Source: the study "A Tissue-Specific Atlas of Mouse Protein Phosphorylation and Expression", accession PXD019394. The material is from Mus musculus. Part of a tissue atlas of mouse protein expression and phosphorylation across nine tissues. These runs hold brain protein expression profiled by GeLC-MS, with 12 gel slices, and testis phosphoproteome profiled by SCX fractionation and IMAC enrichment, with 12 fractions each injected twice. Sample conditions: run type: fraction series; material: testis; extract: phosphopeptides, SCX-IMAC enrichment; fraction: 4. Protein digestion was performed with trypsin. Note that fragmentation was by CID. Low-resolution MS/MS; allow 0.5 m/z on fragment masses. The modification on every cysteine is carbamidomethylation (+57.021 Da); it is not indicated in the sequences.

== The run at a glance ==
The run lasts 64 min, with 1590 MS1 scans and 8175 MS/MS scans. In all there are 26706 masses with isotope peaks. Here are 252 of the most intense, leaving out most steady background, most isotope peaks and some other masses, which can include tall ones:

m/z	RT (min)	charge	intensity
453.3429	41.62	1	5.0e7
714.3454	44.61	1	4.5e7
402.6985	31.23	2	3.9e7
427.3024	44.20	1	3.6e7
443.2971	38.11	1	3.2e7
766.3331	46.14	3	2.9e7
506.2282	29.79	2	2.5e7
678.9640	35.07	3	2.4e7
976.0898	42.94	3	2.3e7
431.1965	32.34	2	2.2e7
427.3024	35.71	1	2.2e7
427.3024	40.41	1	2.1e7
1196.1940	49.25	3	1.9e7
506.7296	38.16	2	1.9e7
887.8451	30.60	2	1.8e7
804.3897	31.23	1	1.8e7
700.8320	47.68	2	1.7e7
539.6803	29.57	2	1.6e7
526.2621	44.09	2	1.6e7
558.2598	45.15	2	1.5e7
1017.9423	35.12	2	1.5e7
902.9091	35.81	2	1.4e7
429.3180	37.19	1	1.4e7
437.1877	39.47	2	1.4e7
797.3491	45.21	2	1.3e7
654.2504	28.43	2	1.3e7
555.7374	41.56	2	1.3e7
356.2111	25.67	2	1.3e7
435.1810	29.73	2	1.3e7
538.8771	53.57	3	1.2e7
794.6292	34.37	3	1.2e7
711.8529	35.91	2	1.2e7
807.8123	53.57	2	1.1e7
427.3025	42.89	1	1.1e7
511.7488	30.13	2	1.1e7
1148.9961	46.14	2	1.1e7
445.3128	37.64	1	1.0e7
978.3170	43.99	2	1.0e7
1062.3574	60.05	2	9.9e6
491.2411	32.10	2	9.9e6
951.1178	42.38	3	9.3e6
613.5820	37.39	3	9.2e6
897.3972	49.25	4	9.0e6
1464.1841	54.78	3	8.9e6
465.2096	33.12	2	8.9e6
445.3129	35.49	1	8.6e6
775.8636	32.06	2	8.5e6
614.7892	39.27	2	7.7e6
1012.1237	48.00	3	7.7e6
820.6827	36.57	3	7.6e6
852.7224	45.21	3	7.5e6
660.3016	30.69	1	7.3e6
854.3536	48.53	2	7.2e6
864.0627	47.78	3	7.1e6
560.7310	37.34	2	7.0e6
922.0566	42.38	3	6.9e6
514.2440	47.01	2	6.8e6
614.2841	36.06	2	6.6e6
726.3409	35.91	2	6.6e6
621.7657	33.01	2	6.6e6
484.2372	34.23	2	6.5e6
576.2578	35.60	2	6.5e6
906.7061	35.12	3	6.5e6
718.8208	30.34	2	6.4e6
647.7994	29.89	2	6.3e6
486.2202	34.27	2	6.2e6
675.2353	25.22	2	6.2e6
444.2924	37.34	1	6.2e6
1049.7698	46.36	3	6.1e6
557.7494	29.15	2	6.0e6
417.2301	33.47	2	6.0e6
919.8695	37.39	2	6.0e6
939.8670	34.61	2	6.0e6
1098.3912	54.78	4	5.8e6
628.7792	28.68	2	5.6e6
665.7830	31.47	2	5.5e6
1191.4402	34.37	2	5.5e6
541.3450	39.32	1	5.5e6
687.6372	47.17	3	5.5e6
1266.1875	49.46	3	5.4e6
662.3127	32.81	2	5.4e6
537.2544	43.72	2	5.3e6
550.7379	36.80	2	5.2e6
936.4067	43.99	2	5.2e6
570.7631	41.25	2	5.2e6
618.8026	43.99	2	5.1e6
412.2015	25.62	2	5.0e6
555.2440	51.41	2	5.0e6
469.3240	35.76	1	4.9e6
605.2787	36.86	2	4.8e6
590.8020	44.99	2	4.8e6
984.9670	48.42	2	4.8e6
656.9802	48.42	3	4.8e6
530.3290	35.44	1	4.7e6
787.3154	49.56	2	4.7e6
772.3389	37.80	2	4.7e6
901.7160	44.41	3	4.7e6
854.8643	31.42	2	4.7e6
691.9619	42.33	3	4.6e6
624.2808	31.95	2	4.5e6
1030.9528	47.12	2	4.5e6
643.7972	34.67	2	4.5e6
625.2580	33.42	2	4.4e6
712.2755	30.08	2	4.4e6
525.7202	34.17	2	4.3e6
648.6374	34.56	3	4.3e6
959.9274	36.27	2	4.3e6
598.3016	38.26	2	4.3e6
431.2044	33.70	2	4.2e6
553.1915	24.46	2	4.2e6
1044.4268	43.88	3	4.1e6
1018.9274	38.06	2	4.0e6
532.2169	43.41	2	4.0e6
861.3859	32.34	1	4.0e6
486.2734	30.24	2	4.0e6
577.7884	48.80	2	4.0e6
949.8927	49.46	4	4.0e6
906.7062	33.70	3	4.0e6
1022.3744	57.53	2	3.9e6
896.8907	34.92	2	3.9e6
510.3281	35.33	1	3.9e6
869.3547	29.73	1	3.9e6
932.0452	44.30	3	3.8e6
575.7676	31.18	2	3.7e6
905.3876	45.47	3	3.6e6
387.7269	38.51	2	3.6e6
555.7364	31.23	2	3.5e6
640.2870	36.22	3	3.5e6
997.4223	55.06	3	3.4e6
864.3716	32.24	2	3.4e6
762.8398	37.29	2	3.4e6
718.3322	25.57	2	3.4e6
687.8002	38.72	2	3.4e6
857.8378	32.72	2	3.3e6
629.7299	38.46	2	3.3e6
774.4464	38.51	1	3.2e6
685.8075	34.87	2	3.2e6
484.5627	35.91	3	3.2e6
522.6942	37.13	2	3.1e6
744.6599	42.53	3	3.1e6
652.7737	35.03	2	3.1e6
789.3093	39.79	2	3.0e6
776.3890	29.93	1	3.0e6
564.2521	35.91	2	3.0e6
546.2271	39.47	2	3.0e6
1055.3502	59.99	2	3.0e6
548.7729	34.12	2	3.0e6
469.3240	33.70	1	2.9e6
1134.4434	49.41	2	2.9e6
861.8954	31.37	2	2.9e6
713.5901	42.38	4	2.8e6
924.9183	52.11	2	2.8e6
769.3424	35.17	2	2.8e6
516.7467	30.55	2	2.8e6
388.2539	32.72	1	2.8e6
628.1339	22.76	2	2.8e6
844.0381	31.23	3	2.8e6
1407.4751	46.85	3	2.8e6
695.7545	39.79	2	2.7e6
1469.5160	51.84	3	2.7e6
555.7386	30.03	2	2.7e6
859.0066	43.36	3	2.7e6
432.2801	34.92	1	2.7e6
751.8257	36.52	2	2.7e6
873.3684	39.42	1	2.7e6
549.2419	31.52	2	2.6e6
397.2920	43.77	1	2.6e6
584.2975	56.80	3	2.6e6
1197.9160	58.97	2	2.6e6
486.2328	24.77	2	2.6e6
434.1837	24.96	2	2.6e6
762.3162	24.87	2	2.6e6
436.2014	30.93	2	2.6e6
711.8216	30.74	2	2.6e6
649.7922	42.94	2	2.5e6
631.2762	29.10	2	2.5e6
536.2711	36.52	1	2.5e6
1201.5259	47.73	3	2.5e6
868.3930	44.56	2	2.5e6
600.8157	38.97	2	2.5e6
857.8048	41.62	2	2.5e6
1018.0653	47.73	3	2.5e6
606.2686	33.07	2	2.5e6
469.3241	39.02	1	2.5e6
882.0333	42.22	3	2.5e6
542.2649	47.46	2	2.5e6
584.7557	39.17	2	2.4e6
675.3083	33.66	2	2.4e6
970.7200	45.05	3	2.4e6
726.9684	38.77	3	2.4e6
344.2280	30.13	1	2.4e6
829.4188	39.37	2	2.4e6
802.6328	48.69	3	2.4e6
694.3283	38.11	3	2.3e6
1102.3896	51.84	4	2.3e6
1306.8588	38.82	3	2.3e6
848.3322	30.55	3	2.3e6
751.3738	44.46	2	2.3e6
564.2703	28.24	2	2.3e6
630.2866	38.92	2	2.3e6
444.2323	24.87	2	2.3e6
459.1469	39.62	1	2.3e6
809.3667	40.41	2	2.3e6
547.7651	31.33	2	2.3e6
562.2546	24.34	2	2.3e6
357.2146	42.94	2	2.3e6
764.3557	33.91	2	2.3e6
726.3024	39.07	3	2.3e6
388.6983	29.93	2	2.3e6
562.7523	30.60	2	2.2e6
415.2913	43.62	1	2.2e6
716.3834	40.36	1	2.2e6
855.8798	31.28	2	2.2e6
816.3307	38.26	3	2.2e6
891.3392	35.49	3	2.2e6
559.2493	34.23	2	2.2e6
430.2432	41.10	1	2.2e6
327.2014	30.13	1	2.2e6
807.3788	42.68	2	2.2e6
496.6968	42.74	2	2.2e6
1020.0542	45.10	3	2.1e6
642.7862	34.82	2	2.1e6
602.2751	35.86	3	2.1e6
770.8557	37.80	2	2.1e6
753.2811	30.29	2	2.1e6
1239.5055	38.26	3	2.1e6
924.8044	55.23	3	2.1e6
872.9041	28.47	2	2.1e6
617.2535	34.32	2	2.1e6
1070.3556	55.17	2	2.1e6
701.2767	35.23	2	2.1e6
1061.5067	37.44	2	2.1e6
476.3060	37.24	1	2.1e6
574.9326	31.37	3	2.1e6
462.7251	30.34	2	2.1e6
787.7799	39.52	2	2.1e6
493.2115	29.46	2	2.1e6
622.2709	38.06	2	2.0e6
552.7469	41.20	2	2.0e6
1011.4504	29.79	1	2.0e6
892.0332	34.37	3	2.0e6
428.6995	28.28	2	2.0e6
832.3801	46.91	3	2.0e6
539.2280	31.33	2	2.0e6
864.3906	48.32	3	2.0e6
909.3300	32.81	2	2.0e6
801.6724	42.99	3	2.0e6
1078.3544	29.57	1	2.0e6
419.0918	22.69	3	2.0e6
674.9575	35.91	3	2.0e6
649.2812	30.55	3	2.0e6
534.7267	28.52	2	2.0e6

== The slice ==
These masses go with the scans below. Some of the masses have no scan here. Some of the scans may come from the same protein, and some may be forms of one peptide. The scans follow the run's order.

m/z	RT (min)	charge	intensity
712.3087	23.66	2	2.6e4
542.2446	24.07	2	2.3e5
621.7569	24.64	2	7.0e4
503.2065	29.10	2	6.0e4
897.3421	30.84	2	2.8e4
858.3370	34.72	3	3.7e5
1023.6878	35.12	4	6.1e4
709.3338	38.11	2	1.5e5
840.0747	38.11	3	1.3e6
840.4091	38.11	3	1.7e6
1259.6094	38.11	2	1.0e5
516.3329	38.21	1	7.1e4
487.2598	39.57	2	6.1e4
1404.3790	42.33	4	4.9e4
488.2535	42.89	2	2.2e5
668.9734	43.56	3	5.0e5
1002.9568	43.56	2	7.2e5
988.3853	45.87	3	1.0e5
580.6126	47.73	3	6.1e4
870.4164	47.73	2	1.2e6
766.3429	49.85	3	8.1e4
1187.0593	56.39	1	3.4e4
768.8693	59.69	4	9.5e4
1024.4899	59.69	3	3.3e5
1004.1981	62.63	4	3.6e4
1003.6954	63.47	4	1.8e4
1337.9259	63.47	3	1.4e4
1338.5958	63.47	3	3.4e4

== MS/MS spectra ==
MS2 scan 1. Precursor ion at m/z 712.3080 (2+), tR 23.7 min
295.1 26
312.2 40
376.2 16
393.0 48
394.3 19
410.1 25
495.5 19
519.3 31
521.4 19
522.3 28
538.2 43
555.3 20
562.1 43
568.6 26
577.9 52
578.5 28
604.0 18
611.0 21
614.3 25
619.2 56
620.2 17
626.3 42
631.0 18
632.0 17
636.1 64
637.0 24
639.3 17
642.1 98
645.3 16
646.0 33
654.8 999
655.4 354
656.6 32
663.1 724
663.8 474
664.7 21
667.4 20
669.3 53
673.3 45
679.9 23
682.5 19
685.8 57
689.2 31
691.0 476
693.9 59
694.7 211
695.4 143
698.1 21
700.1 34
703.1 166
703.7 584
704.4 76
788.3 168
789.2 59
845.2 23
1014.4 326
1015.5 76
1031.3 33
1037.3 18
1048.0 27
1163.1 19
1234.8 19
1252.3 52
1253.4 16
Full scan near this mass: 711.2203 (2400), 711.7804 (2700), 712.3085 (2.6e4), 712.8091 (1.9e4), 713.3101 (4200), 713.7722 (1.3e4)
Candidate sequences: no peptide assigned

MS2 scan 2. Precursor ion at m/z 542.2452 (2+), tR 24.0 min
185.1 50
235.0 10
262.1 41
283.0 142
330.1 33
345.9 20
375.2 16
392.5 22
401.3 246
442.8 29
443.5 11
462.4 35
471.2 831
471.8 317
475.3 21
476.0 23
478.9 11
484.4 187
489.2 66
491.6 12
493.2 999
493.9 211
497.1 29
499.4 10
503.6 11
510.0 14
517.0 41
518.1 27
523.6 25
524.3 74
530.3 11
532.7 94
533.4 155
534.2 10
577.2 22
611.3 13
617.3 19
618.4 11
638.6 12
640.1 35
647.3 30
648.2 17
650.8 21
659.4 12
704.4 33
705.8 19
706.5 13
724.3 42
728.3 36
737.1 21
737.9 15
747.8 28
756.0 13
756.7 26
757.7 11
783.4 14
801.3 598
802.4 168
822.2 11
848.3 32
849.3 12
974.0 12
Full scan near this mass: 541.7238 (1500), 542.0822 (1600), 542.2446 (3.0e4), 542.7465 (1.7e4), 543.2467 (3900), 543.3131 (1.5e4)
Candidate sequences: {"TT(ph)PSQNISR": "secure, 98%"}
Protein: Synaptonemal complex protein 1 (Sycp1, Q62209)
Peaks accounted for: 185.1 [b2-H3PO4], 262.1 [y2], 283.0 [b2], 401.3 [y7++], 442.8 [y8-H3PO4++], 471.2 [y4-H2O], 489.2 [y4], 493.2 [precursor-H3PO4++], 497.1 [b5-H3PO4], 533.4 [precursor-H2O++], 577.2 [b5-H2O], 611.3 [b6-H3PO4], 704.4 [y6], 724.3 [b7-H3PO4], 801.3 [y7], 802.4 [y7 isotope]

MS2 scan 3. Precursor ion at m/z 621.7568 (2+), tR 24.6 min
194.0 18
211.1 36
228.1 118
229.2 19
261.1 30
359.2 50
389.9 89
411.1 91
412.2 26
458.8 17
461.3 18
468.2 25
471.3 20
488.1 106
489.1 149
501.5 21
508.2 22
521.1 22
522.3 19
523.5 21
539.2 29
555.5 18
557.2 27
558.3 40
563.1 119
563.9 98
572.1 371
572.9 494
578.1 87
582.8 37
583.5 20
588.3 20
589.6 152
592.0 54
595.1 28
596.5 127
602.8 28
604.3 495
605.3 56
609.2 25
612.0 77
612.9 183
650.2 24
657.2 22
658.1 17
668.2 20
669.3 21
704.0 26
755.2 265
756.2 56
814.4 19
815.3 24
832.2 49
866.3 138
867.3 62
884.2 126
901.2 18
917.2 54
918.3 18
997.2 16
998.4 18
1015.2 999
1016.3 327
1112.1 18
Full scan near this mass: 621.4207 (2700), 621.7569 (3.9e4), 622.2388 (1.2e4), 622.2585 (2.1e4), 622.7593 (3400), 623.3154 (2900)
Candidate sequences: {"VQMESEQS(ph)PK": "secure, 99%"}
Protein: Cilia- and flagella-associated protein 119 (Cfap119, Q6NZQ0)
Peaks accounted for: 211.1 [b2-NH3], 228.1 [b2], 359.2 [b3], 411.1 [y3], 412.2 [y3 isotope], 471.3 [b4-NH3], 488.1 [b4], 508.2 [y8++], 521.1 [y4-H2O], 539.2 [y4], 557.2 [b5-H2O], 558.3 [b5-NH3], 563.1 [y9-H2O++], 572.9 [precursor-H3PO4++], 612.9 [precursor-H2O++], 650.2 [y5-H2O], 657.2 [y6-H3PO4], 668.2 [y5], 755.2 [y6], 756.2 [y6 isotope], 815.3 [b7-NH3], 832.2 [b7], 866.3 [y7-H2O], 884.2 [y7], 901.2 [b8-H3PO4], 917.2 [y8-H3PO4], 918.3 [y8-H3PO4 isotope], 998.4 [b9-H3PO4], 1015.2 [y8], 1016.3 [y8 isotope]

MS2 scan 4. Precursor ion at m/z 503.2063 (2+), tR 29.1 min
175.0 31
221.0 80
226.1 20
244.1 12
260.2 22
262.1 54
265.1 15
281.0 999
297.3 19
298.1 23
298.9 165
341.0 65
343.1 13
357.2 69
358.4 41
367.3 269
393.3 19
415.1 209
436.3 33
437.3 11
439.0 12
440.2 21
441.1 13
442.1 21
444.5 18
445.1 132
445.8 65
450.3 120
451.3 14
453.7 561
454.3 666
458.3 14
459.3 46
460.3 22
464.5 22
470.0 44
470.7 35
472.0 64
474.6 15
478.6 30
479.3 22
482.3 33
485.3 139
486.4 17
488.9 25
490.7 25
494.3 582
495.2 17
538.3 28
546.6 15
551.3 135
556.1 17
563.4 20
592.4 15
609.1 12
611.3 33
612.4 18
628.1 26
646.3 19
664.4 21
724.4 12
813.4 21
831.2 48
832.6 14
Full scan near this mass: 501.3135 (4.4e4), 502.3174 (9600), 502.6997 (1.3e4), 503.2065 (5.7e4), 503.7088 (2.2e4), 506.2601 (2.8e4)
Candidate sequences: {"SSS(ph)LTGMSR": "probable, 85%", "SS(ph)SLTGMSR": "outside chance, 10%", "S(ph)SSLTGMSR": "outside chance, 5%"}
These differ only in where the modification sits.
Protein: Rho GTPase-activating protein 20 (Arhgap20, Q6IFT4)
Peaks accounted for, assuming the first: 244.1 [b3-H3PO4], 262.1 [y2], 357.2 [b4-H3PO4], 367.3 [y7-H3PO4++], 450.3 [y4], 451.3 [y4 isotope], 454.3 [precursor-H3PO4++], 458.3 [b5-H3PO4], 494.3 [precursor-H2O++], 538.3 [b5-H2O], 551.3 [y5], 664.4 [y6]

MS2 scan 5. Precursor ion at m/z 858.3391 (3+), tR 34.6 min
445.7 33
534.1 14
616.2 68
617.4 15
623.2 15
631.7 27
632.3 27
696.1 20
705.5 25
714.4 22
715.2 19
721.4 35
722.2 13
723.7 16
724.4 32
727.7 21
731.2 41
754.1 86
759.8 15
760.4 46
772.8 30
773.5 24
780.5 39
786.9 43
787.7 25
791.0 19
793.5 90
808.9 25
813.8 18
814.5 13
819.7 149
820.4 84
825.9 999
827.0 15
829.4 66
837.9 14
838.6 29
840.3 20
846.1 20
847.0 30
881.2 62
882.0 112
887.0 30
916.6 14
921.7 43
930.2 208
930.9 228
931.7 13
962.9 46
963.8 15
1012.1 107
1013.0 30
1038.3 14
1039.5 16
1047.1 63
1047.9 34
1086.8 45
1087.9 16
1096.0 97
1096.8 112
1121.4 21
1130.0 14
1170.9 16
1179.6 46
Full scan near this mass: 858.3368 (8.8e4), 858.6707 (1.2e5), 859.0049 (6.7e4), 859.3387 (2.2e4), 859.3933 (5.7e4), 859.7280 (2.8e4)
Candidate sequences: {"TNS(ph)PAYSDIS(ph)DAGEDGEGKVDSAK": "favoured, 80%"}
Protein: Zinc finger protein 609 (Znf609, Q8BZ47), if the peptide is right
Peaks accounted for: 445.7 [y9++], 616.2 [b6-H3PO4], 631.7 [y13++], 714.4 [b6], 754.1 [y22-H3PO4+++], 772.8 [y15++], 780.5 [y16-H3PO4++], 793.5 [b15-H3PO4++], 820.4 [y16-H2O++], 825.9 [precursor-H3PO4+++], 829.4 [y16++], 930.2 [y18++], 962.9 [y19-H3PO4++], 1012.1 [y19++], 1047.1 [y21-H3PO4++], 1096.0 [y21++], 1179.6 [y22++]

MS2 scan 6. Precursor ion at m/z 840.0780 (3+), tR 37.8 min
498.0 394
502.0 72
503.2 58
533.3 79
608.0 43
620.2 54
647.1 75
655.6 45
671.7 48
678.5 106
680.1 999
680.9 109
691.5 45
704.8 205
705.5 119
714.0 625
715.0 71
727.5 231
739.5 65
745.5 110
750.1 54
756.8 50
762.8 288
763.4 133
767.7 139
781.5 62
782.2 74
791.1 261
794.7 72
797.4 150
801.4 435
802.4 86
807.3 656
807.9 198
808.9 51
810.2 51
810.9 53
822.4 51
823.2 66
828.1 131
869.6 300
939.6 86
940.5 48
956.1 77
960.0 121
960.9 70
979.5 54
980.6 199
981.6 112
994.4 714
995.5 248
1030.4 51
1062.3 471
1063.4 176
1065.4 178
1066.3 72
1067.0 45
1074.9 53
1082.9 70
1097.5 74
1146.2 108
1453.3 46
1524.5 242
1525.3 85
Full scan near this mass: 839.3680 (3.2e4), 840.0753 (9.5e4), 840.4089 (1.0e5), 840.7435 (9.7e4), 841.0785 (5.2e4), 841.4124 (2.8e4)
Candidate sequences: {"LSAVS(ph)SRPTT(ph)PPVAPPQAVSGPNK": "outside chance, 30%", "LS(ph)AVSSRPTT(ph)PPVAPPQAVSGPNK": "outside chance, 25%", "LSAVSS(ph)RPTT(ph)PPVAPPQAVSGPNK": "outside chance, 5%"}
These differ only in where the modification sits.
Protein: Transcription initiation factor TFIID subunit 9B (Taf9b, Q6NZA9), if the peptide is right
Peaks accounted for, assuming the first: 498.0 [y10++], 502.0 [y5], 533.3 [y11++], 678.5 [b13-H3PO4++], 680.1 [y14++], 714.0 [b14-H3PO4++], 727.5 [b13++], 762.8 [b14++ or b15-H3PO4++], 807.3 [precursor-H3PO4+++], 810.9 [b16-H3PO4++], 869.6 [y17++], 979.5 [b9], 994.4 [y10], 995.5 [y10 isotope], 1062.3 [b10-H3PO4], 1063.4 [b10-H3PO4 isotope], 1065.4 [y11], 1066.3 [y11 isotope], 1524.5 [b14], 1525.3 [b14 isotope]

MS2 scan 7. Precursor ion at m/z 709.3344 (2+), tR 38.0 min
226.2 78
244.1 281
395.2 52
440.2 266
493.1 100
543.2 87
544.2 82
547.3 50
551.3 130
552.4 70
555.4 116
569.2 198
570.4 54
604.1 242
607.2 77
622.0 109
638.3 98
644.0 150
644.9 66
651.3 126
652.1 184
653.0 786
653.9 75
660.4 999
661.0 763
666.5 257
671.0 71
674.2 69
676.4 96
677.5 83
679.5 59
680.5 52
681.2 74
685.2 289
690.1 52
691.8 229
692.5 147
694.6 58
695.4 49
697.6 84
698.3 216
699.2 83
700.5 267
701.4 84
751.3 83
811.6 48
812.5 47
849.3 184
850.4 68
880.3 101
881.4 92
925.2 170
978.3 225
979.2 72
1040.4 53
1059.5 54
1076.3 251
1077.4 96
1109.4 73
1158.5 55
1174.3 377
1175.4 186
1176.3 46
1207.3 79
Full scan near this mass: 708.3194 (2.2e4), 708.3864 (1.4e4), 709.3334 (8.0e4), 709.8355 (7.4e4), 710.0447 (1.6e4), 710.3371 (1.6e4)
Candidate sequences: {"IPS(ph)DNLEEPVPK": "secure, 99%"}
Protein: Activity-dependent neuroprotector homeobox protein (Adnp, Q9Z103)
Peaks accounted for: 226.2 [y2-H2O], 244.1 [y2], 395.2 [b4-H3PO4], 440.2 [y4], 493.1 [b4], 551.3 [y5-H2O], 555.4 [y10-H3PO4++], 569.2 [y5], 570.4 [y5 isotope], 607.2 [b5], 653.0 [y11++], 660.4 [precursor-H3PO4++], 681.2 [y6-NH3], 698.3 [y6], 699.2 [y6 isotope], 700.5 [precursor-H2O++], 751.3 [b7-H3PO4], 849.3 [b7], 850.4 [b7 isotope], 880.3 [b8-H3PO4], 978.3 [b8], 979.2 [b8 isotope], 1040.4 [y9], 1109.4 [y10-H3PO4], 1174.3 [b10], 1175.4 [b10 isotope]

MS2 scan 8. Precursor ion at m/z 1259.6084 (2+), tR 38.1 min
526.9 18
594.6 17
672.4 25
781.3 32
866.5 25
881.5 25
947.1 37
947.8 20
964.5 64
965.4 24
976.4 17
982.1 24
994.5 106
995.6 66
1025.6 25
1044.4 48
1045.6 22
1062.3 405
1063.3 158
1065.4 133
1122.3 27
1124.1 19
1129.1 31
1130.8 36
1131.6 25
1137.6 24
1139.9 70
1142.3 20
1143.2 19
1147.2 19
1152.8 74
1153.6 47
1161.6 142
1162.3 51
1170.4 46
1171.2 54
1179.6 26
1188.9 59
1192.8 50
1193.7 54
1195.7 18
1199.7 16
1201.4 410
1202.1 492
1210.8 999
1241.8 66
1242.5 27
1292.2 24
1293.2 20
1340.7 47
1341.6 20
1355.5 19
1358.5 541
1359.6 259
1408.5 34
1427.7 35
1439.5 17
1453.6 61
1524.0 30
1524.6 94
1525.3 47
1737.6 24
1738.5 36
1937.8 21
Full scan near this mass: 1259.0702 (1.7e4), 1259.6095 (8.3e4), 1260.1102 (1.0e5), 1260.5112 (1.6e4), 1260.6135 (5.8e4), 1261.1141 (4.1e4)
Candidate sequences: {"LSAVSS(ph)RPTT(ph)PPVAPPQAVSGPNK": "uncertain, 55%", "LSAVS(ph)SRPTT(ph)PPVAPPQAVSGPNK": "outside chance, 35%", "LS(ph)AVSSRPTT(ph)PPVAPPQAVSGPNK": "outside chance, 5%"}
These differ only in where the modification sits.
Protein: Transcription initiation factor TFIID subunit 9B (Taf9b, Q6NZA9)
Peaks accounted for, assuming the first: 672.4 [y7], 781.3 [b7], 881.5 [b9-H3PO4], 982.1 [y19-H3PO4++], 994.5 [y10], 995.6 [y10 isotope], 1025.6 [y20-H3PO4++], 1062.3 [b10-H3PO4], 1063.3 [b10-H3PO4 isotope], 1065.4 [y11], 1137.6 [b23-H3PO4++], 1210.8 [precursor-H3PO4++], 1340.7 [y14-H2O], 1355.5 [b13-H3PO4], 1358.5 [y14], 1359.6 [y14 isotope], 1453.6 [b13], 1524.6 [b14]

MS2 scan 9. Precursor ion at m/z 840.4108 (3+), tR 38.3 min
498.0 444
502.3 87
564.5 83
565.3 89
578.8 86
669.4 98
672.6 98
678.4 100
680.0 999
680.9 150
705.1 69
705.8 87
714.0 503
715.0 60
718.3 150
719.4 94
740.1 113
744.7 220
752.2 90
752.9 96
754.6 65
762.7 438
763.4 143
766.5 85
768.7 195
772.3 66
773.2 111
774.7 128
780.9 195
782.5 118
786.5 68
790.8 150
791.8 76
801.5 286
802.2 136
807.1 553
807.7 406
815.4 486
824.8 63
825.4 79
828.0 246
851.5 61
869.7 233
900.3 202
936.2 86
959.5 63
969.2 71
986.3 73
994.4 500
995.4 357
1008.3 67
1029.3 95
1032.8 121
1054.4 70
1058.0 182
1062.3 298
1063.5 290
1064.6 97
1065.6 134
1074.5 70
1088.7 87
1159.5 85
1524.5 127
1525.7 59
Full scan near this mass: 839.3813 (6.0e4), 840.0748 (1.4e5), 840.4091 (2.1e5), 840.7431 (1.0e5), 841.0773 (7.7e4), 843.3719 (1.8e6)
Candidate sequences: {"LSAVS(ph)SRPTT(ph)PPVAPPQAVSGPNK picked at isotope +1": "outside chance, 30%", "LSAVS(ph)S(ph)RPTTPPVAPPQAVSGPNK picked at isotope +1": "outside chance, 25%", "LSAVS(ph)SRPT(ph)TPPVAPPQAVSGPNK picked at isotope +1": "outside chance, 5%", "LS(ph)AVS(ph)SRPTTPPVAPPQAVSGPNK picked at isotope +1": "outside chance, 5%"}
These differ only in where the modification sits.
Protein: Transcription initiation factor TFIID subunit 9B (Taf9b, Q6NZA9), if the peptide is right
Peaks accounted for, assuming the first: 498.0 [y10++], 502.3 [y5], 680.0 [y14++], 714.0 [b14-H3PO4++], 718.3 [b13-H2O++], 762.7 [b14++ or b15-H3PO4++], 772.3 [y16-H3PO4++], 807.1 [precursor-H3PO4+++], 869.7 [y17++], 959.5 [b18++], 994.4 [y10], 995.4 [y10 isotope], 1062.3 [b10-H3PO4], 1065.6 [y11], 1074.5 [y20++], 1159.5 [y22++ or b11-H3PO4], 1524.5 [b14]

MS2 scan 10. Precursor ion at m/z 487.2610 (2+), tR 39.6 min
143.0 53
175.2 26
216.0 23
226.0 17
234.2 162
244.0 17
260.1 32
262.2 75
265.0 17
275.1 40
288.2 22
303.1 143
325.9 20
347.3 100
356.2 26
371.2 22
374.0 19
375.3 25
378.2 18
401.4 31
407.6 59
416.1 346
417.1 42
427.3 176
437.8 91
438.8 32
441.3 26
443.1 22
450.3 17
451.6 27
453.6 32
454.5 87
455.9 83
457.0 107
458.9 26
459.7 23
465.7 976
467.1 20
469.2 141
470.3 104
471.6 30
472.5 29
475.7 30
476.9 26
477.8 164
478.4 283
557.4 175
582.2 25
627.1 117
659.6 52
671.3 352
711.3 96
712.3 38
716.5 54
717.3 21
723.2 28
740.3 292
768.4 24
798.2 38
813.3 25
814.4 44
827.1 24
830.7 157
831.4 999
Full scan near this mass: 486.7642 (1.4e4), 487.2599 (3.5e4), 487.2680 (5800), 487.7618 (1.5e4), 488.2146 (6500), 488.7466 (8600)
Candidate sequences: {"(carb)-VCNPIISK": "probable, 85%"}
Protein: Heat shock-related 70 kDa protein 2 (Hspa2, P17156)
Peaks accounted for: 143.0 [b1], 216.0 [y2-H2O], 234.2 [y2], 275.1 [a2], 303.1 [b2], 347.3 [y3], 416.1 [y7++], 443.1 [y4-NH3], 478.4 [precursor-H2O++], 557.4 [y5], 627.1 [b5], 671.3 [y6], 740.3 [b6], 813.3 [y7-H2O], 814.4 [y7-NH3], 831.4 [y7]

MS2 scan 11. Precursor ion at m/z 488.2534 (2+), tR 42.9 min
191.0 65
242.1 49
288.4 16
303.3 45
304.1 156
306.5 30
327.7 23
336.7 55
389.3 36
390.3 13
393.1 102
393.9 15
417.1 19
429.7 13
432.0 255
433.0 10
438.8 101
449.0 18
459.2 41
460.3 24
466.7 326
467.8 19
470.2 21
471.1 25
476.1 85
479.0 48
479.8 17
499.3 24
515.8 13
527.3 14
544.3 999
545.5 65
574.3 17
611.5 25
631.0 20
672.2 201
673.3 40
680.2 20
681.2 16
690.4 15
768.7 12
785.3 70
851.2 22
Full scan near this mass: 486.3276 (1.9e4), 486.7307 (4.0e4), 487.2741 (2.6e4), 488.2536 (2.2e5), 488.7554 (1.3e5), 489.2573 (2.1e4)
Candidate sequences: {"(carb)-FLQPGSQR": "probable, 90%"}
Protein: Glutathione S-transferase A1 (Gsta1, P13745) (or a close relative)
Peaks accounted for: 191.0 [b1], 303.3 [y2], 304.1 [b2], 336.7 [y6++], 393.1 [y7++], 432.0 [b3], 433.0 [b3 isotope], 544.3 [y5], 545.5 [y5 isotope], 672.2 [y6], 785.3 [y7]

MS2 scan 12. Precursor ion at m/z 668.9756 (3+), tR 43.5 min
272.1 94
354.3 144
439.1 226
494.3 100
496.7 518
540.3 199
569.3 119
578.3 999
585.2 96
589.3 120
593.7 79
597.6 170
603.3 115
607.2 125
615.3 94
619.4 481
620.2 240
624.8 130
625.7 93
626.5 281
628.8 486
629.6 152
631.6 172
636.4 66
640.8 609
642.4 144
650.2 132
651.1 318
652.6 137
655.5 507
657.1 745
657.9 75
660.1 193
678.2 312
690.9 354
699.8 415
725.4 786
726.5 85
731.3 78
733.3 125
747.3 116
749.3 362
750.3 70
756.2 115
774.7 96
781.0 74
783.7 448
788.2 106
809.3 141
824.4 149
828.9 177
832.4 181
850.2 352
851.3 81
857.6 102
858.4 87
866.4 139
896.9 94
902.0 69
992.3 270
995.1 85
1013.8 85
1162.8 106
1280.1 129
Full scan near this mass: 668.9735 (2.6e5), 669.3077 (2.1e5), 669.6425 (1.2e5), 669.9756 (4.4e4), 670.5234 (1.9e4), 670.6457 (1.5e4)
Candidate sequences: {"GSEGYLAATYPAVGQTS(ph)PR": "secure, 98%"}
Protein: Neurofibromin (Nf1, Q04690)
Peaks accounted for: 272.1 [y2], 439.1 [y3], 494.3 [b5], 496.7 [y9++], 540.3 [y4], 569.3 [y10-H2O++], 578.3 [y10++], 607.2 [b6], 615.3 [y12-H3PO4++], 628.8 [y11++], 636.4 [precursor-H3PO4+++], 640.8 [b13++], 650.2 [y5-H2O or a7], 651.1 [y5-NH3 or y13-H3PO4++], 678.2 [b7], 699.8 [y13++], 725.4 [y6], 726.5 [y6 isotope], 731.3 [b8-H2O], 733.3 [b15++], 749.3 [b8], 750.3 [b8 isotope], 756.2 [y14++], 783.7 [b16++], 824.4 [y7], 850.2 [b9], 851.3 [b9 isotope], 866.4 [y16++], 992.3 [y9]

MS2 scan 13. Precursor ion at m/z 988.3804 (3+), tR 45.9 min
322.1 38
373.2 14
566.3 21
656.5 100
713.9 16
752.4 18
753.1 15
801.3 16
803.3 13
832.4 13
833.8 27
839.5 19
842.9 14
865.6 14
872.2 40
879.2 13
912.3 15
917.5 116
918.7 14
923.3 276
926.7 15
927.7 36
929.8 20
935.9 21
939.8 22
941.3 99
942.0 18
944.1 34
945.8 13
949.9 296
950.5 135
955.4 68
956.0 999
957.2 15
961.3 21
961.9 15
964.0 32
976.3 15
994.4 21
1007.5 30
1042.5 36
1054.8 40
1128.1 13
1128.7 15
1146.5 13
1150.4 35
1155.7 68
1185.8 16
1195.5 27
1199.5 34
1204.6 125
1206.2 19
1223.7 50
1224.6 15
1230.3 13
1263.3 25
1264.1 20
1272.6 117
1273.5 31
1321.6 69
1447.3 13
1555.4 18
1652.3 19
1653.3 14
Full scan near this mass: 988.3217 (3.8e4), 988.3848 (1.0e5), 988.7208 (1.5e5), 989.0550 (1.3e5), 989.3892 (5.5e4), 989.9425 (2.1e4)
Candidate sequences: {"(pyro)-QAS(ph)DEDFRTS(ph)QEDLRYPTDEDFR": "favoured, 70%", "(pyro)-QAS(ph)DEDFRT(ph)SQEDLRYPTDEDFR": "outside chance, 25%"}
These differ only in where the modification sits.
Protein: RNA-binding protein 12B-A (Rbm12b1, Q80YR9)
Peaks accounted for, assuming the first: 566.3 [y4], 656.5 [y10++], 872.2 [y20+++], 956.0 [precursor-H3PO4+++], 961.3 [b15++], 1054.8 [y16++], 1150.4 [b19-H3PO4++], 1199.5 [b19++], 1263.3 [b10-NH3], 1272.6 [b21-H3PO4++], 1321.6 [b21++]

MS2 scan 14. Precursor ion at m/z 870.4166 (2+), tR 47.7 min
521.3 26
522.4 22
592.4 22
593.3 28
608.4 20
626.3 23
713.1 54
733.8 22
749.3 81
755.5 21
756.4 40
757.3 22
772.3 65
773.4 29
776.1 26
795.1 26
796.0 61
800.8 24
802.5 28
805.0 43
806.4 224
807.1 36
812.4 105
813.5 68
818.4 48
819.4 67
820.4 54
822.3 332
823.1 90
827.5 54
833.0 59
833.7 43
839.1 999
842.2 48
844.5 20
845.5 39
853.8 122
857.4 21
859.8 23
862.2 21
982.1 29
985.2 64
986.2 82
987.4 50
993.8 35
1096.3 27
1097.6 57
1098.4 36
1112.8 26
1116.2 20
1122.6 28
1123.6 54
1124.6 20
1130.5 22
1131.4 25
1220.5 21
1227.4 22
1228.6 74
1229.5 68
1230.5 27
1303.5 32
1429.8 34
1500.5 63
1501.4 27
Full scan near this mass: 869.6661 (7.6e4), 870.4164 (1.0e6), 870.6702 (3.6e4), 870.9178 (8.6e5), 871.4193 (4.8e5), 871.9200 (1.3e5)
Candidate sequences: {"IQASLLES(ph)PEATSWK": "probable, 85%"}
Protein: Synaptonemal complex protein 1 (Sycp1, Q62209)
Peaks accounted for: 521.3 [y4], 592.4 [y5], 608.4 [b6-H2O], 626.3 [b6], 755.5 [b7], 818.4 [y7], 1130.5 [b10-H2O], 1131.4 [b10-NH3]

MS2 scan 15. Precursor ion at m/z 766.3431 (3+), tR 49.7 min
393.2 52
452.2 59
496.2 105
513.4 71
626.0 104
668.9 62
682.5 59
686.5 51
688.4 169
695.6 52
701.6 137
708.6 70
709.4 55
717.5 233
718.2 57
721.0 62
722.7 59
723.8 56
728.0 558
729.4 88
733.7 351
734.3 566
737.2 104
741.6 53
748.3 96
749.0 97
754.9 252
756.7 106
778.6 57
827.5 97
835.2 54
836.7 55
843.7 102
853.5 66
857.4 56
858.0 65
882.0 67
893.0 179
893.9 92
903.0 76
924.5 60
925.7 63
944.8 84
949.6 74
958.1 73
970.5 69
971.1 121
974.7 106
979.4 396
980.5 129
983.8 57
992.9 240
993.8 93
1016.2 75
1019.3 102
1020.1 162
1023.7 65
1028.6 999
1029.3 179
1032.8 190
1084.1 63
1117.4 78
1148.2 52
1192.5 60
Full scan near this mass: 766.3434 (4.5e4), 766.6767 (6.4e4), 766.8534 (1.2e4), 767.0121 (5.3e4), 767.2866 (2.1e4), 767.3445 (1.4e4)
Candidate sequences: {"IQASLLES(ph)PEATS(ph)WKFDSK": "uncertain, 60%", "IQASLLES(ph)PEAT(ph)SWKFDSK": "outside chance, 20%", "IQASLLES(ph)PEATSWKFDS(ph)K": "outside chance, 20%"}
These differ only in where the modification sits.
Protein: Synaptonemal complex protein 1 (Sycp1, Q62209)
Peaks accounted for, assuming the first: 496.2 [y4 or b5-NH3], 513.4 [b5], 688.4 [y11++], 733.7 [precursor-H3PO4+++], 737.2 [b7-H2O], 843.7 [y14-H3PO4++], 925.7 [b16-H3PO4++], 949.6 [y15++], 974.7 [b16++], 979.4 [y17-H3PO4++], 992.9 [y16++], 1019.3 [b9], 1028.6 [y17++], 1032.8 [b17++]

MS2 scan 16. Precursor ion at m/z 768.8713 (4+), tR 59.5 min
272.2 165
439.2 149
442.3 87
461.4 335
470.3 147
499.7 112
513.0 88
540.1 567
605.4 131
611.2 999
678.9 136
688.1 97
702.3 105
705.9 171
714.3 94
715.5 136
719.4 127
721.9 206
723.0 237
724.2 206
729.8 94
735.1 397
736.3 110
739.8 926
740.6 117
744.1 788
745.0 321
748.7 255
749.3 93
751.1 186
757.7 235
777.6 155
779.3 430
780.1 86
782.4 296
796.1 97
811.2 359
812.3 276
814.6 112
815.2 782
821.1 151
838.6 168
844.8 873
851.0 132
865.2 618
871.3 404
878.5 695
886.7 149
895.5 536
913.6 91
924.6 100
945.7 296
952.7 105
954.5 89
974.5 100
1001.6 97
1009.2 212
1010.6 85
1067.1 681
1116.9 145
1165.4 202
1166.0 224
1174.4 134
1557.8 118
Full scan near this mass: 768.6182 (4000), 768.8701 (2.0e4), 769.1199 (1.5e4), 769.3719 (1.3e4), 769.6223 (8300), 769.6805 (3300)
Candidate sequences: {"FAELPEFRPEEVLPS(ph)PTLQSLATS(ph)PR picked at isotope +1": "favoured, 80%", "FAELPEFRPEEVLPSPT(ph)LQSLATS(ph)PR picked at isotope +1": "outside chance, 15%"}
These differ only in where the modification sits.
Protein: Protein capicua homolog (Cic, Q924A2)
Peaks accounted for, assuming the first: 272.2 [y2], 439.2 [y3], 442.3 [y4-H3PO4], 461.4 [b4], 470.3 [y8++], 540.1 [y4], 611.2 [y5], 723.0 [b12++], 744.1 [precursor-H3PO4++++], 757.7 [y13++], 779.3 [b13++], 811.2 [y7], 814.6 [y14++], 815.2 [y15-H3PO4++], 871.3 [y22+++], 954.5 [y9-H3PO4], 1001.6 [b17-H2O++], 1010.6 [b17++], 1067.1 [b18++], 1174.4 [b20++], 1557.8 [b13]

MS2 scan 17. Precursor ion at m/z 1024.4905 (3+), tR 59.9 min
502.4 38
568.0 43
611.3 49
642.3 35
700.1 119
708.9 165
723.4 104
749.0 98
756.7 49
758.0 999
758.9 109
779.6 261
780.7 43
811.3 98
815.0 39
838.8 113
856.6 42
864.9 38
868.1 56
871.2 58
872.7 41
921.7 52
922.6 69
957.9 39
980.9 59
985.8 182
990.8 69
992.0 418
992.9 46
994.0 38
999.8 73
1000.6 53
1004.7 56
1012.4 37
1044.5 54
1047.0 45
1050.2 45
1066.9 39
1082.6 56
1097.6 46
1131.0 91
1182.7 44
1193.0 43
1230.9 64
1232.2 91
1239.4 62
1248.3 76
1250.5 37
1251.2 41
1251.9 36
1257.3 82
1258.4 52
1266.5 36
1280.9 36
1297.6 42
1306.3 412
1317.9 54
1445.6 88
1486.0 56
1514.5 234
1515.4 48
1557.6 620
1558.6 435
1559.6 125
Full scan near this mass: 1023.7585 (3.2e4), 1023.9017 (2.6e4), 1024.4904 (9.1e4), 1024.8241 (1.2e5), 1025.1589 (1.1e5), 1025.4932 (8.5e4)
Candidate sequences: {"FAELPEFRPEEVLPS(ph)PTLQSLATS(ph)PR": "favoured, 80%", "FAELPEFRPEEVLPS(ph)PTLQSLAT(ph)SPR": "outside chance, 10%", "FAELPEFRPEEVLPSPT(ph)LQSLATS(ph)PR": "outside chance, 5%"}
These differ only in where the modification sits.
Protein: Protein capicua homolog (Cic, Q924A2)
Peaks accounted for, assuming the first: 611.3 [y5], 708.9 [y13-H3PO4++], 749.0 [y13-H2O++], 758.0 [y13++], 779.6 [b13++], 811.3 [y7], 838.8 [y21+++], 992.0 [precursor-H3PO4+++], 1066.9 [b18++], 1131.0 [b19++], 1193.0 [y20++], 1250.5 [y11], 1266.5 [b22++], 1306.3 [y22++], 1514.5 [y13], 1515.4 [y13 isotope], 1557.6 [b13], 1558.6 [b13 isotope]

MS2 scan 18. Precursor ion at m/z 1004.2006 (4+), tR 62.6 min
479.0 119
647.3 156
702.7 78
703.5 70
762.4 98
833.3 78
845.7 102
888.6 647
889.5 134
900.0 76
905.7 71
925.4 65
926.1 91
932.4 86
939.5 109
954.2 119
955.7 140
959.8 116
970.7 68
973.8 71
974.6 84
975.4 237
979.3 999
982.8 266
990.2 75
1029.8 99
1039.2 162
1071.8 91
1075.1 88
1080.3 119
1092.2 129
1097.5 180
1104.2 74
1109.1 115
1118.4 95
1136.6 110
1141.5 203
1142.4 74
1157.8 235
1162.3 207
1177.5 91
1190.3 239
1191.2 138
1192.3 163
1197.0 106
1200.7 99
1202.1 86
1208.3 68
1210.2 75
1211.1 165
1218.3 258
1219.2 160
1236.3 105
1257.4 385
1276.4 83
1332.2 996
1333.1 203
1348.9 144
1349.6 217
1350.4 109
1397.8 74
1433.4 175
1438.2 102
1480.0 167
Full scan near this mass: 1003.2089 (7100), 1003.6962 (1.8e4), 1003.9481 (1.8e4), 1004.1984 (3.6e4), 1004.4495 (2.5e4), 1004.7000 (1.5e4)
Candidate sequences: {"DQAQFLADEEAMPALFSALS(ph)VSSTERTPPSSS(ph)EQPK picked at isotope +2": "outside chance, 10%", "DQAQFLADEEAMPALFSALS(ph)VSSTERTPPSS(ph)SEQPK picked at isotope +2": "outside chance, 10%", "DQAQFLADEEAMPALFSALS(ph)VSSTERT(ph)PPSSSEQPK picked at isotope +2": "outside chance, 10%", "DQAQFLADEEAMPALFSALS(ph)VSSTERTPPS(ph)SSEQPK picked at isotope +2": "outside chance, 5%"}
These differ only in where the modification sits.
Protein: Scm polycomb group protein like 2 (Scml2, B1AVB2), if the peptide is right
Peaks accounted for, assuming the first: 647.3 [y11++], 762.4 [y13++ or y21-H3PO4+++], 888.6 [y24+++], 932.4 [y25+++], 939.5 [y8], 979.3 [precursor-H3PO4++++], 990.2 [y18-H3PO4++], 1039.2 [y18++], 1080.3 [y29+++], 1104.2 [y30+++], 1118.4 [y20++], 1236.3 [b23-H2O++], 1257.4 [y34+++], 1332.2 [y24++], 1348.9 [y25-H3PO4++], 1349.6 [b12], 1350.4 [b12 isotope], 1397.8 [y25++], 1433.4 [y26++], 1438.2 [b26++]

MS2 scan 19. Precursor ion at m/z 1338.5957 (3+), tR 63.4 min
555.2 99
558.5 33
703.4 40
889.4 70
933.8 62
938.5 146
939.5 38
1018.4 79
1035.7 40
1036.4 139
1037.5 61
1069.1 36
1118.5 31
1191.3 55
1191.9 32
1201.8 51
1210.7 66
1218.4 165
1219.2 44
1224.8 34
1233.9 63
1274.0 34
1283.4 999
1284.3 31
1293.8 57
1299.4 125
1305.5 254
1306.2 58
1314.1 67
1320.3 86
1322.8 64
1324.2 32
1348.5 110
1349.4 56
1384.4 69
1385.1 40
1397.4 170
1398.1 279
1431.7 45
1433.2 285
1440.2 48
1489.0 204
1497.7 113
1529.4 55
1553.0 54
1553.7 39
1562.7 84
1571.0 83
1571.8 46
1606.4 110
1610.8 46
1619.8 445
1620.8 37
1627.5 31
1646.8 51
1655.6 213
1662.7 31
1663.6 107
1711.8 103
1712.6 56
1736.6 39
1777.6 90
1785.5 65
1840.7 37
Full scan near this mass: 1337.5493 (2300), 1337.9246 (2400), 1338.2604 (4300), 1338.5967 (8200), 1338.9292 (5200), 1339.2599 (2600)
Candidate sequences: {"DQAQFLADEEAMPALFSALS(ph)VSSTERTPPSS(ph)SEQPK picked at isotope +2": "outside chance, 15%", "DQAQFLADEEAMPALFSALS(ph)VSSTERTPPS(ph)SSEQPK picked at isotope +2": "outside chance, 10%", "DQAQFLADEEAMPALFS(ph)ALSVSSTERTPPSS(ph)SEQPK picked at isotope +2": "outside chance, 10%", "DQAQFLADEEAMPALFS(ph)ALSVSSTERTPPS(ph)SSEQPK picked at isotope +2": "outside chance, 5%"}
These differ only in where the modification sits.
Protein: Scm polycomb group protein like 2 (Scml2, B1AVB2), if the peptide is right
Peaks accounted for, assuming the first: 703.4 [b6], 889.4 [b8], 938.5 [y9-H3PO4], 1036.4 [y9], 1037.5 [y9 isotope], 1069.1 [y20-H3PO4++], 1218.4 [b11], 1283.4 [y23++], 1305.5 [precursor-H3PO4+++], 1348.5 [y25-H3PO4++], 1398.1 [y25++], 1433.2 [y26++], 1497.7 [y27++], 1571.0 [y29-H3PO4++], 1606.4 [y30-H3PO4++], 1619.8 [y29++], 1655.6 [y30++], 1662.7 [y31-H3PO4++], 1663.6 [b31-H3PO4++], 1711.8 [y31++], 1777.6 [b16], 1785.5 [y32++]

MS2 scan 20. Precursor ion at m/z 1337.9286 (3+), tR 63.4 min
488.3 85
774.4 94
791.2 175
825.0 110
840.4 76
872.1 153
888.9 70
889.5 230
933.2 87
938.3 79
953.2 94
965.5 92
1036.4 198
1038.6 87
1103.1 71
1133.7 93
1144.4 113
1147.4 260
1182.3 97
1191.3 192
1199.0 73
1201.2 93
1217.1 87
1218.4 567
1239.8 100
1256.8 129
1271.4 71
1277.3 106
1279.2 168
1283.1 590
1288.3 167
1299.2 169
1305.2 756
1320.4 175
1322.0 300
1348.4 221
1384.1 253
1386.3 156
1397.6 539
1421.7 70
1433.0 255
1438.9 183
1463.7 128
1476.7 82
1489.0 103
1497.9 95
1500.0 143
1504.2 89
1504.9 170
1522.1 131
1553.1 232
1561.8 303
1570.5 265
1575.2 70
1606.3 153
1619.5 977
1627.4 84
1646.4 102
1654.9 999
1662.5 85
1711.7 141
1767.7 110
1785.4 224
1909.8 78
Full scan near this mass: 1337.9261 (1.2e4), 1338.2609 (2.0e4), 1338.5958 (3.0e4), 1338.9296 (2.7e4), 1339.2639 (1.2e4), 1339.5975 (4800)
Candidate sequences: {"DQAQFLADEEAMPALFSALSVSSTERT(ph)PPSSS(ph)EQPK": "outside chance, 10%", "DQAQFLADEEAMPALFSALSVSSTERT(ph)PPSS(ph)SEQPK": "outside chance, 10%", "DQAQFLADEEAMPALFSALSVSSTERT(ph)PPS(ph)SSEQPK": "outside chance, 10%", "DQAQFLADEEAMPALFSALSVSS(ph)TERTPPSSS(ph)EQPK": "outside chance, 5%"}
These differ only in where the modification sits.
Protein: Scm polycomb group protein like 2 (Scml2, B1AVB2), if the peptide is right
Peaks accounted for, assuming the first: 774.4 [b7], 840.4 [y15-H3PO4++], 938.3 [y9-H3PO4], 1036.4 [y9], 1147.4 [b10], 1191.3 [y21++], 1199.0 [y22-H3PO4++], 1218.4 [b11], 1283.1 [y24-H3PO4++ or y23++], 1305.2 [precursor-H3PO4+++], 1320.4 [b25++], 1384.1 [y26-H3PO4++], 1397.6 [y25++], 1433.0 [y26++], 1497.9 [y27++], 1553.1 [y28-H2O++], 1561.8 [y28++], 1606.3 [y30-H3PO4++], 1619.5 [y29++], 1646.4 [y30-H2O++], 1654.9 [y30++], 1711.7 [y31++], 1785.4 [y32++]

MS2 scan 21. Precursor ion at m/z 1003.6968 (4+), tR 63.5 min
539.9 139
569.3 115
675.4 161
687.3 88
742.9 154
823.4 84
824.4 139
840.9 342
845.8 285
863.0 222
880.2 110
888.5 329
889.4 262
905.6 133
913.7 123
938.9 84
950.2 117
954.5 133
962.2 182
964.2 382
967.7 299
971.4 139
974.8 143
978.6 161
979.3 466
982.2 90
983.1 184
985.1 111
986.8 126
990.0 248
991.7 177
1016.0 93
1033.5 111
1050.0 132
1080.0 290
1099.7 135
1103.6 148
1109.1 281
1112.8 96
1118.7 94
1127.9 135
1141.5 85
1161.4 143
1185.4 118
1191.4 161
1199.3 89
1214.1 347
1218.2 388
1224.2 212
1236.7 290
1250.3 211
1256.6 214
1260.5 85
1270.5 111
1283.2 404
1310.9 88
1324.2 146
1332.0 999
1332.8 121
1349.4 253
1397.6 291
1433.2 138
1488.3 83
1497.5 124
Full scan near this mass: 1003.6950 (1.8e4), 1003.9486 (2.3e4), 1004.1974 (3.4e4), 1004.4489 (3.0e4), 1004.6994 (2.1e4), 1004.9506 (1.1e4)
Candidate sequences: {"DQAQFLADEEAMPALFSALSVSS(ph)TERT(ph)PPSSSEQPK": "outside chance, 10%", "DQAQFLADEEAMPALFSALSVSSTERT(ph)PPSSS(ph)EQPK": "outside chance, 10%", "DQAQFLADEEAMPALFSALSVSSTERTPPSS(ph)S(ph)EQPK": "outside chance, 5%", "DQAQFLADEEAMPALFSALSVSSTERT(ph)PPSS(ph)SEQPK": "outside chance, 5%"}
These differ only in where the modification sits.
Protein: Scm polycomb group protein like 2 (Scml2, B1AVB2), if the peptide is right
Peaks accounted for, assuming the first: 569.3 [y10++], 845.8 [y14++], 888.5 [y24+++], 938.9 [y16++], 979.3 [precursor-H3PO4++++], 990.0 [y18-H3PO4++], 1016.0 [b19-H2O++], 1161.4 [b22++], 1191.4 [y21++], 1218.2 [b11], 1283.2 [y24-H3PO4++ or y23++], 1332.0 [y24++], 1349.4 [b12], 1397.6 [y25++], 1433.2 [y26++], 1497.5 [y27++]

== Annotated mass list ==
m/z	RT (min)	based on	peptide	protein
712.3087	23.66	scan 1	not assigned	-
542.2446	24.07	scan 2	TT(ph)PSQNISR	Sycp1
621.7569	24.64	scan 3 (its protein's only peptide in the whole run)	VQMESEQS(ph)PK	Cfap119 (rests on one peptide)
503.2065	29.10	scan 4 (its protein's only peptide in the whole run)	SSS(ph)LTGMSR (site uncertain)	Arhgap20 (rests on one peptide)
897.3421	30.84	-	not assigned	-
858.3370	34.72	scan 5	TNS(ph)PAYSDIS(ph)DAGEDGEGKVDSAK (uncertain)	Znf609, if the peptide is right
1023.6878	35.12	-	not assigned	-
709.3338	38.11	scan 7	IPS(ph)DNLEEPVPK	Adnp
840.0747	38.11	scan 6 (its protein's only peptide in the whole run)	LSAVS(ph)SRPTT(ph)PPVAPPQAVSGPNK (only a guess)	Taf9b, if the peptide is right (rests on one peptide)
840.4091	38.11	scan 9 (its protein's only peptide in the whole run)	LSAVS(ph)SRPTT(ph)PPVAPPQAVSGPNK picked at isotope +1 (only a guess)	Taf9b, if the peptide is right (rests on one peptide)
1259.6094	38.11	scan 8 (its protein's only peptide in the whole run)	LSAVSS(ph)RPTT(ph)PPVAPPQAVSGPNK (site uncertain)	Taf9b (rests on one peptide)
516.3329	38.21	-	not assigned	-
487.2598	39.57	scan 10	(carb)-VCNPIISK	Hspa2
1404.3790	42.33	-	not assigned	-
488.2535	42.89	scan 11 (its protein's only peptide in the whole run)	(carb)-FLQPGSQR	Gsta1 (or a close relative) (rests on one peptide)
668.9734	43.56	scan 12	GSEGYLAATYPAVGQTS(ph)PR	Nf1
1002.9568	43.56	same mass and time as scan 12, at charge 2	GSEGYLAATYPAVGQTS(ph)PR	Nf1
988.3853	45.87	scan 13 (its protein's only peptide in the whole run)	(pyro)-QAS(ph)DEDFRTS(ph)QEDLRYPTDEDFR (site uncertain)	Rbm12b1 (rests on one peptide)
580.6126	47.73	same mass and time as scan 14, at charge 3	IQASLLES(ph)PEATSWK	Sycp1
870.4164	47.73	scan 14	IQASLLES(ph)PEATSWK	Sycp1
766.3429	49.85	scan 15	IQASLLES(ph)PEATS(ph)WKFDSK (site uncertain)	Sycp1
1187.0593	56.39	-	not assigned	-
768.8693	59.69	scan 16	FAELPEFRPEEVLPS(ph)PTLQSLATS(ph)PR picked at isotope +1 (site uncertain)	Cic
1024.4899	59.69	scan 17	FAELPEFRPEEVLPS(ph)PTLQSLATS(ph)PR (site uncertain)	Cic
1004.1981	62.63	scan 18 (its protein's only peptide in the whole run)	DQAQFLADEEAMPALFSALS(ph)VSSTERTPPSSS(ph)EQPK picked at isotope +2 (only a guess)	Scml2, if the peptide is right (rests on one peptide)
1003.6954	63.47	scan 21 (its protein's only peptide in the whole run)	DQAQFLADEEAMPALFSALSVSS(ph)TERT(ph)PPSSSEQPK (only a guess)	Scml2, if the peptide is right (rests on one peptide)
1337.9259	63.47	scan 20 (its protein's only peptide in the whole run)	DQAQFLADEEAMPALFSALSVSSTERT(ph)PPSSS(ph)EQPK (only a guess)	Scml2, if the peptide is right (rests on one peptide)
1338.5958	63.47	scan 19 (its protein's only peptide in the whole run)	DQAQFLADEEAMPALFSALS(ph)VSSTERTPPSS(ph)SEQPK picked at isotope +2 (only a guess)	Scml2, if the peptide is right (rests on one peptide)

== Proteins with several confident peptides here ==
- Scans 2, 14 and 15: 3 peptides of Synaptonemal complex protein 1 (Sycp1, Q62209). These scans cover residues 813-840 of its 993 residues.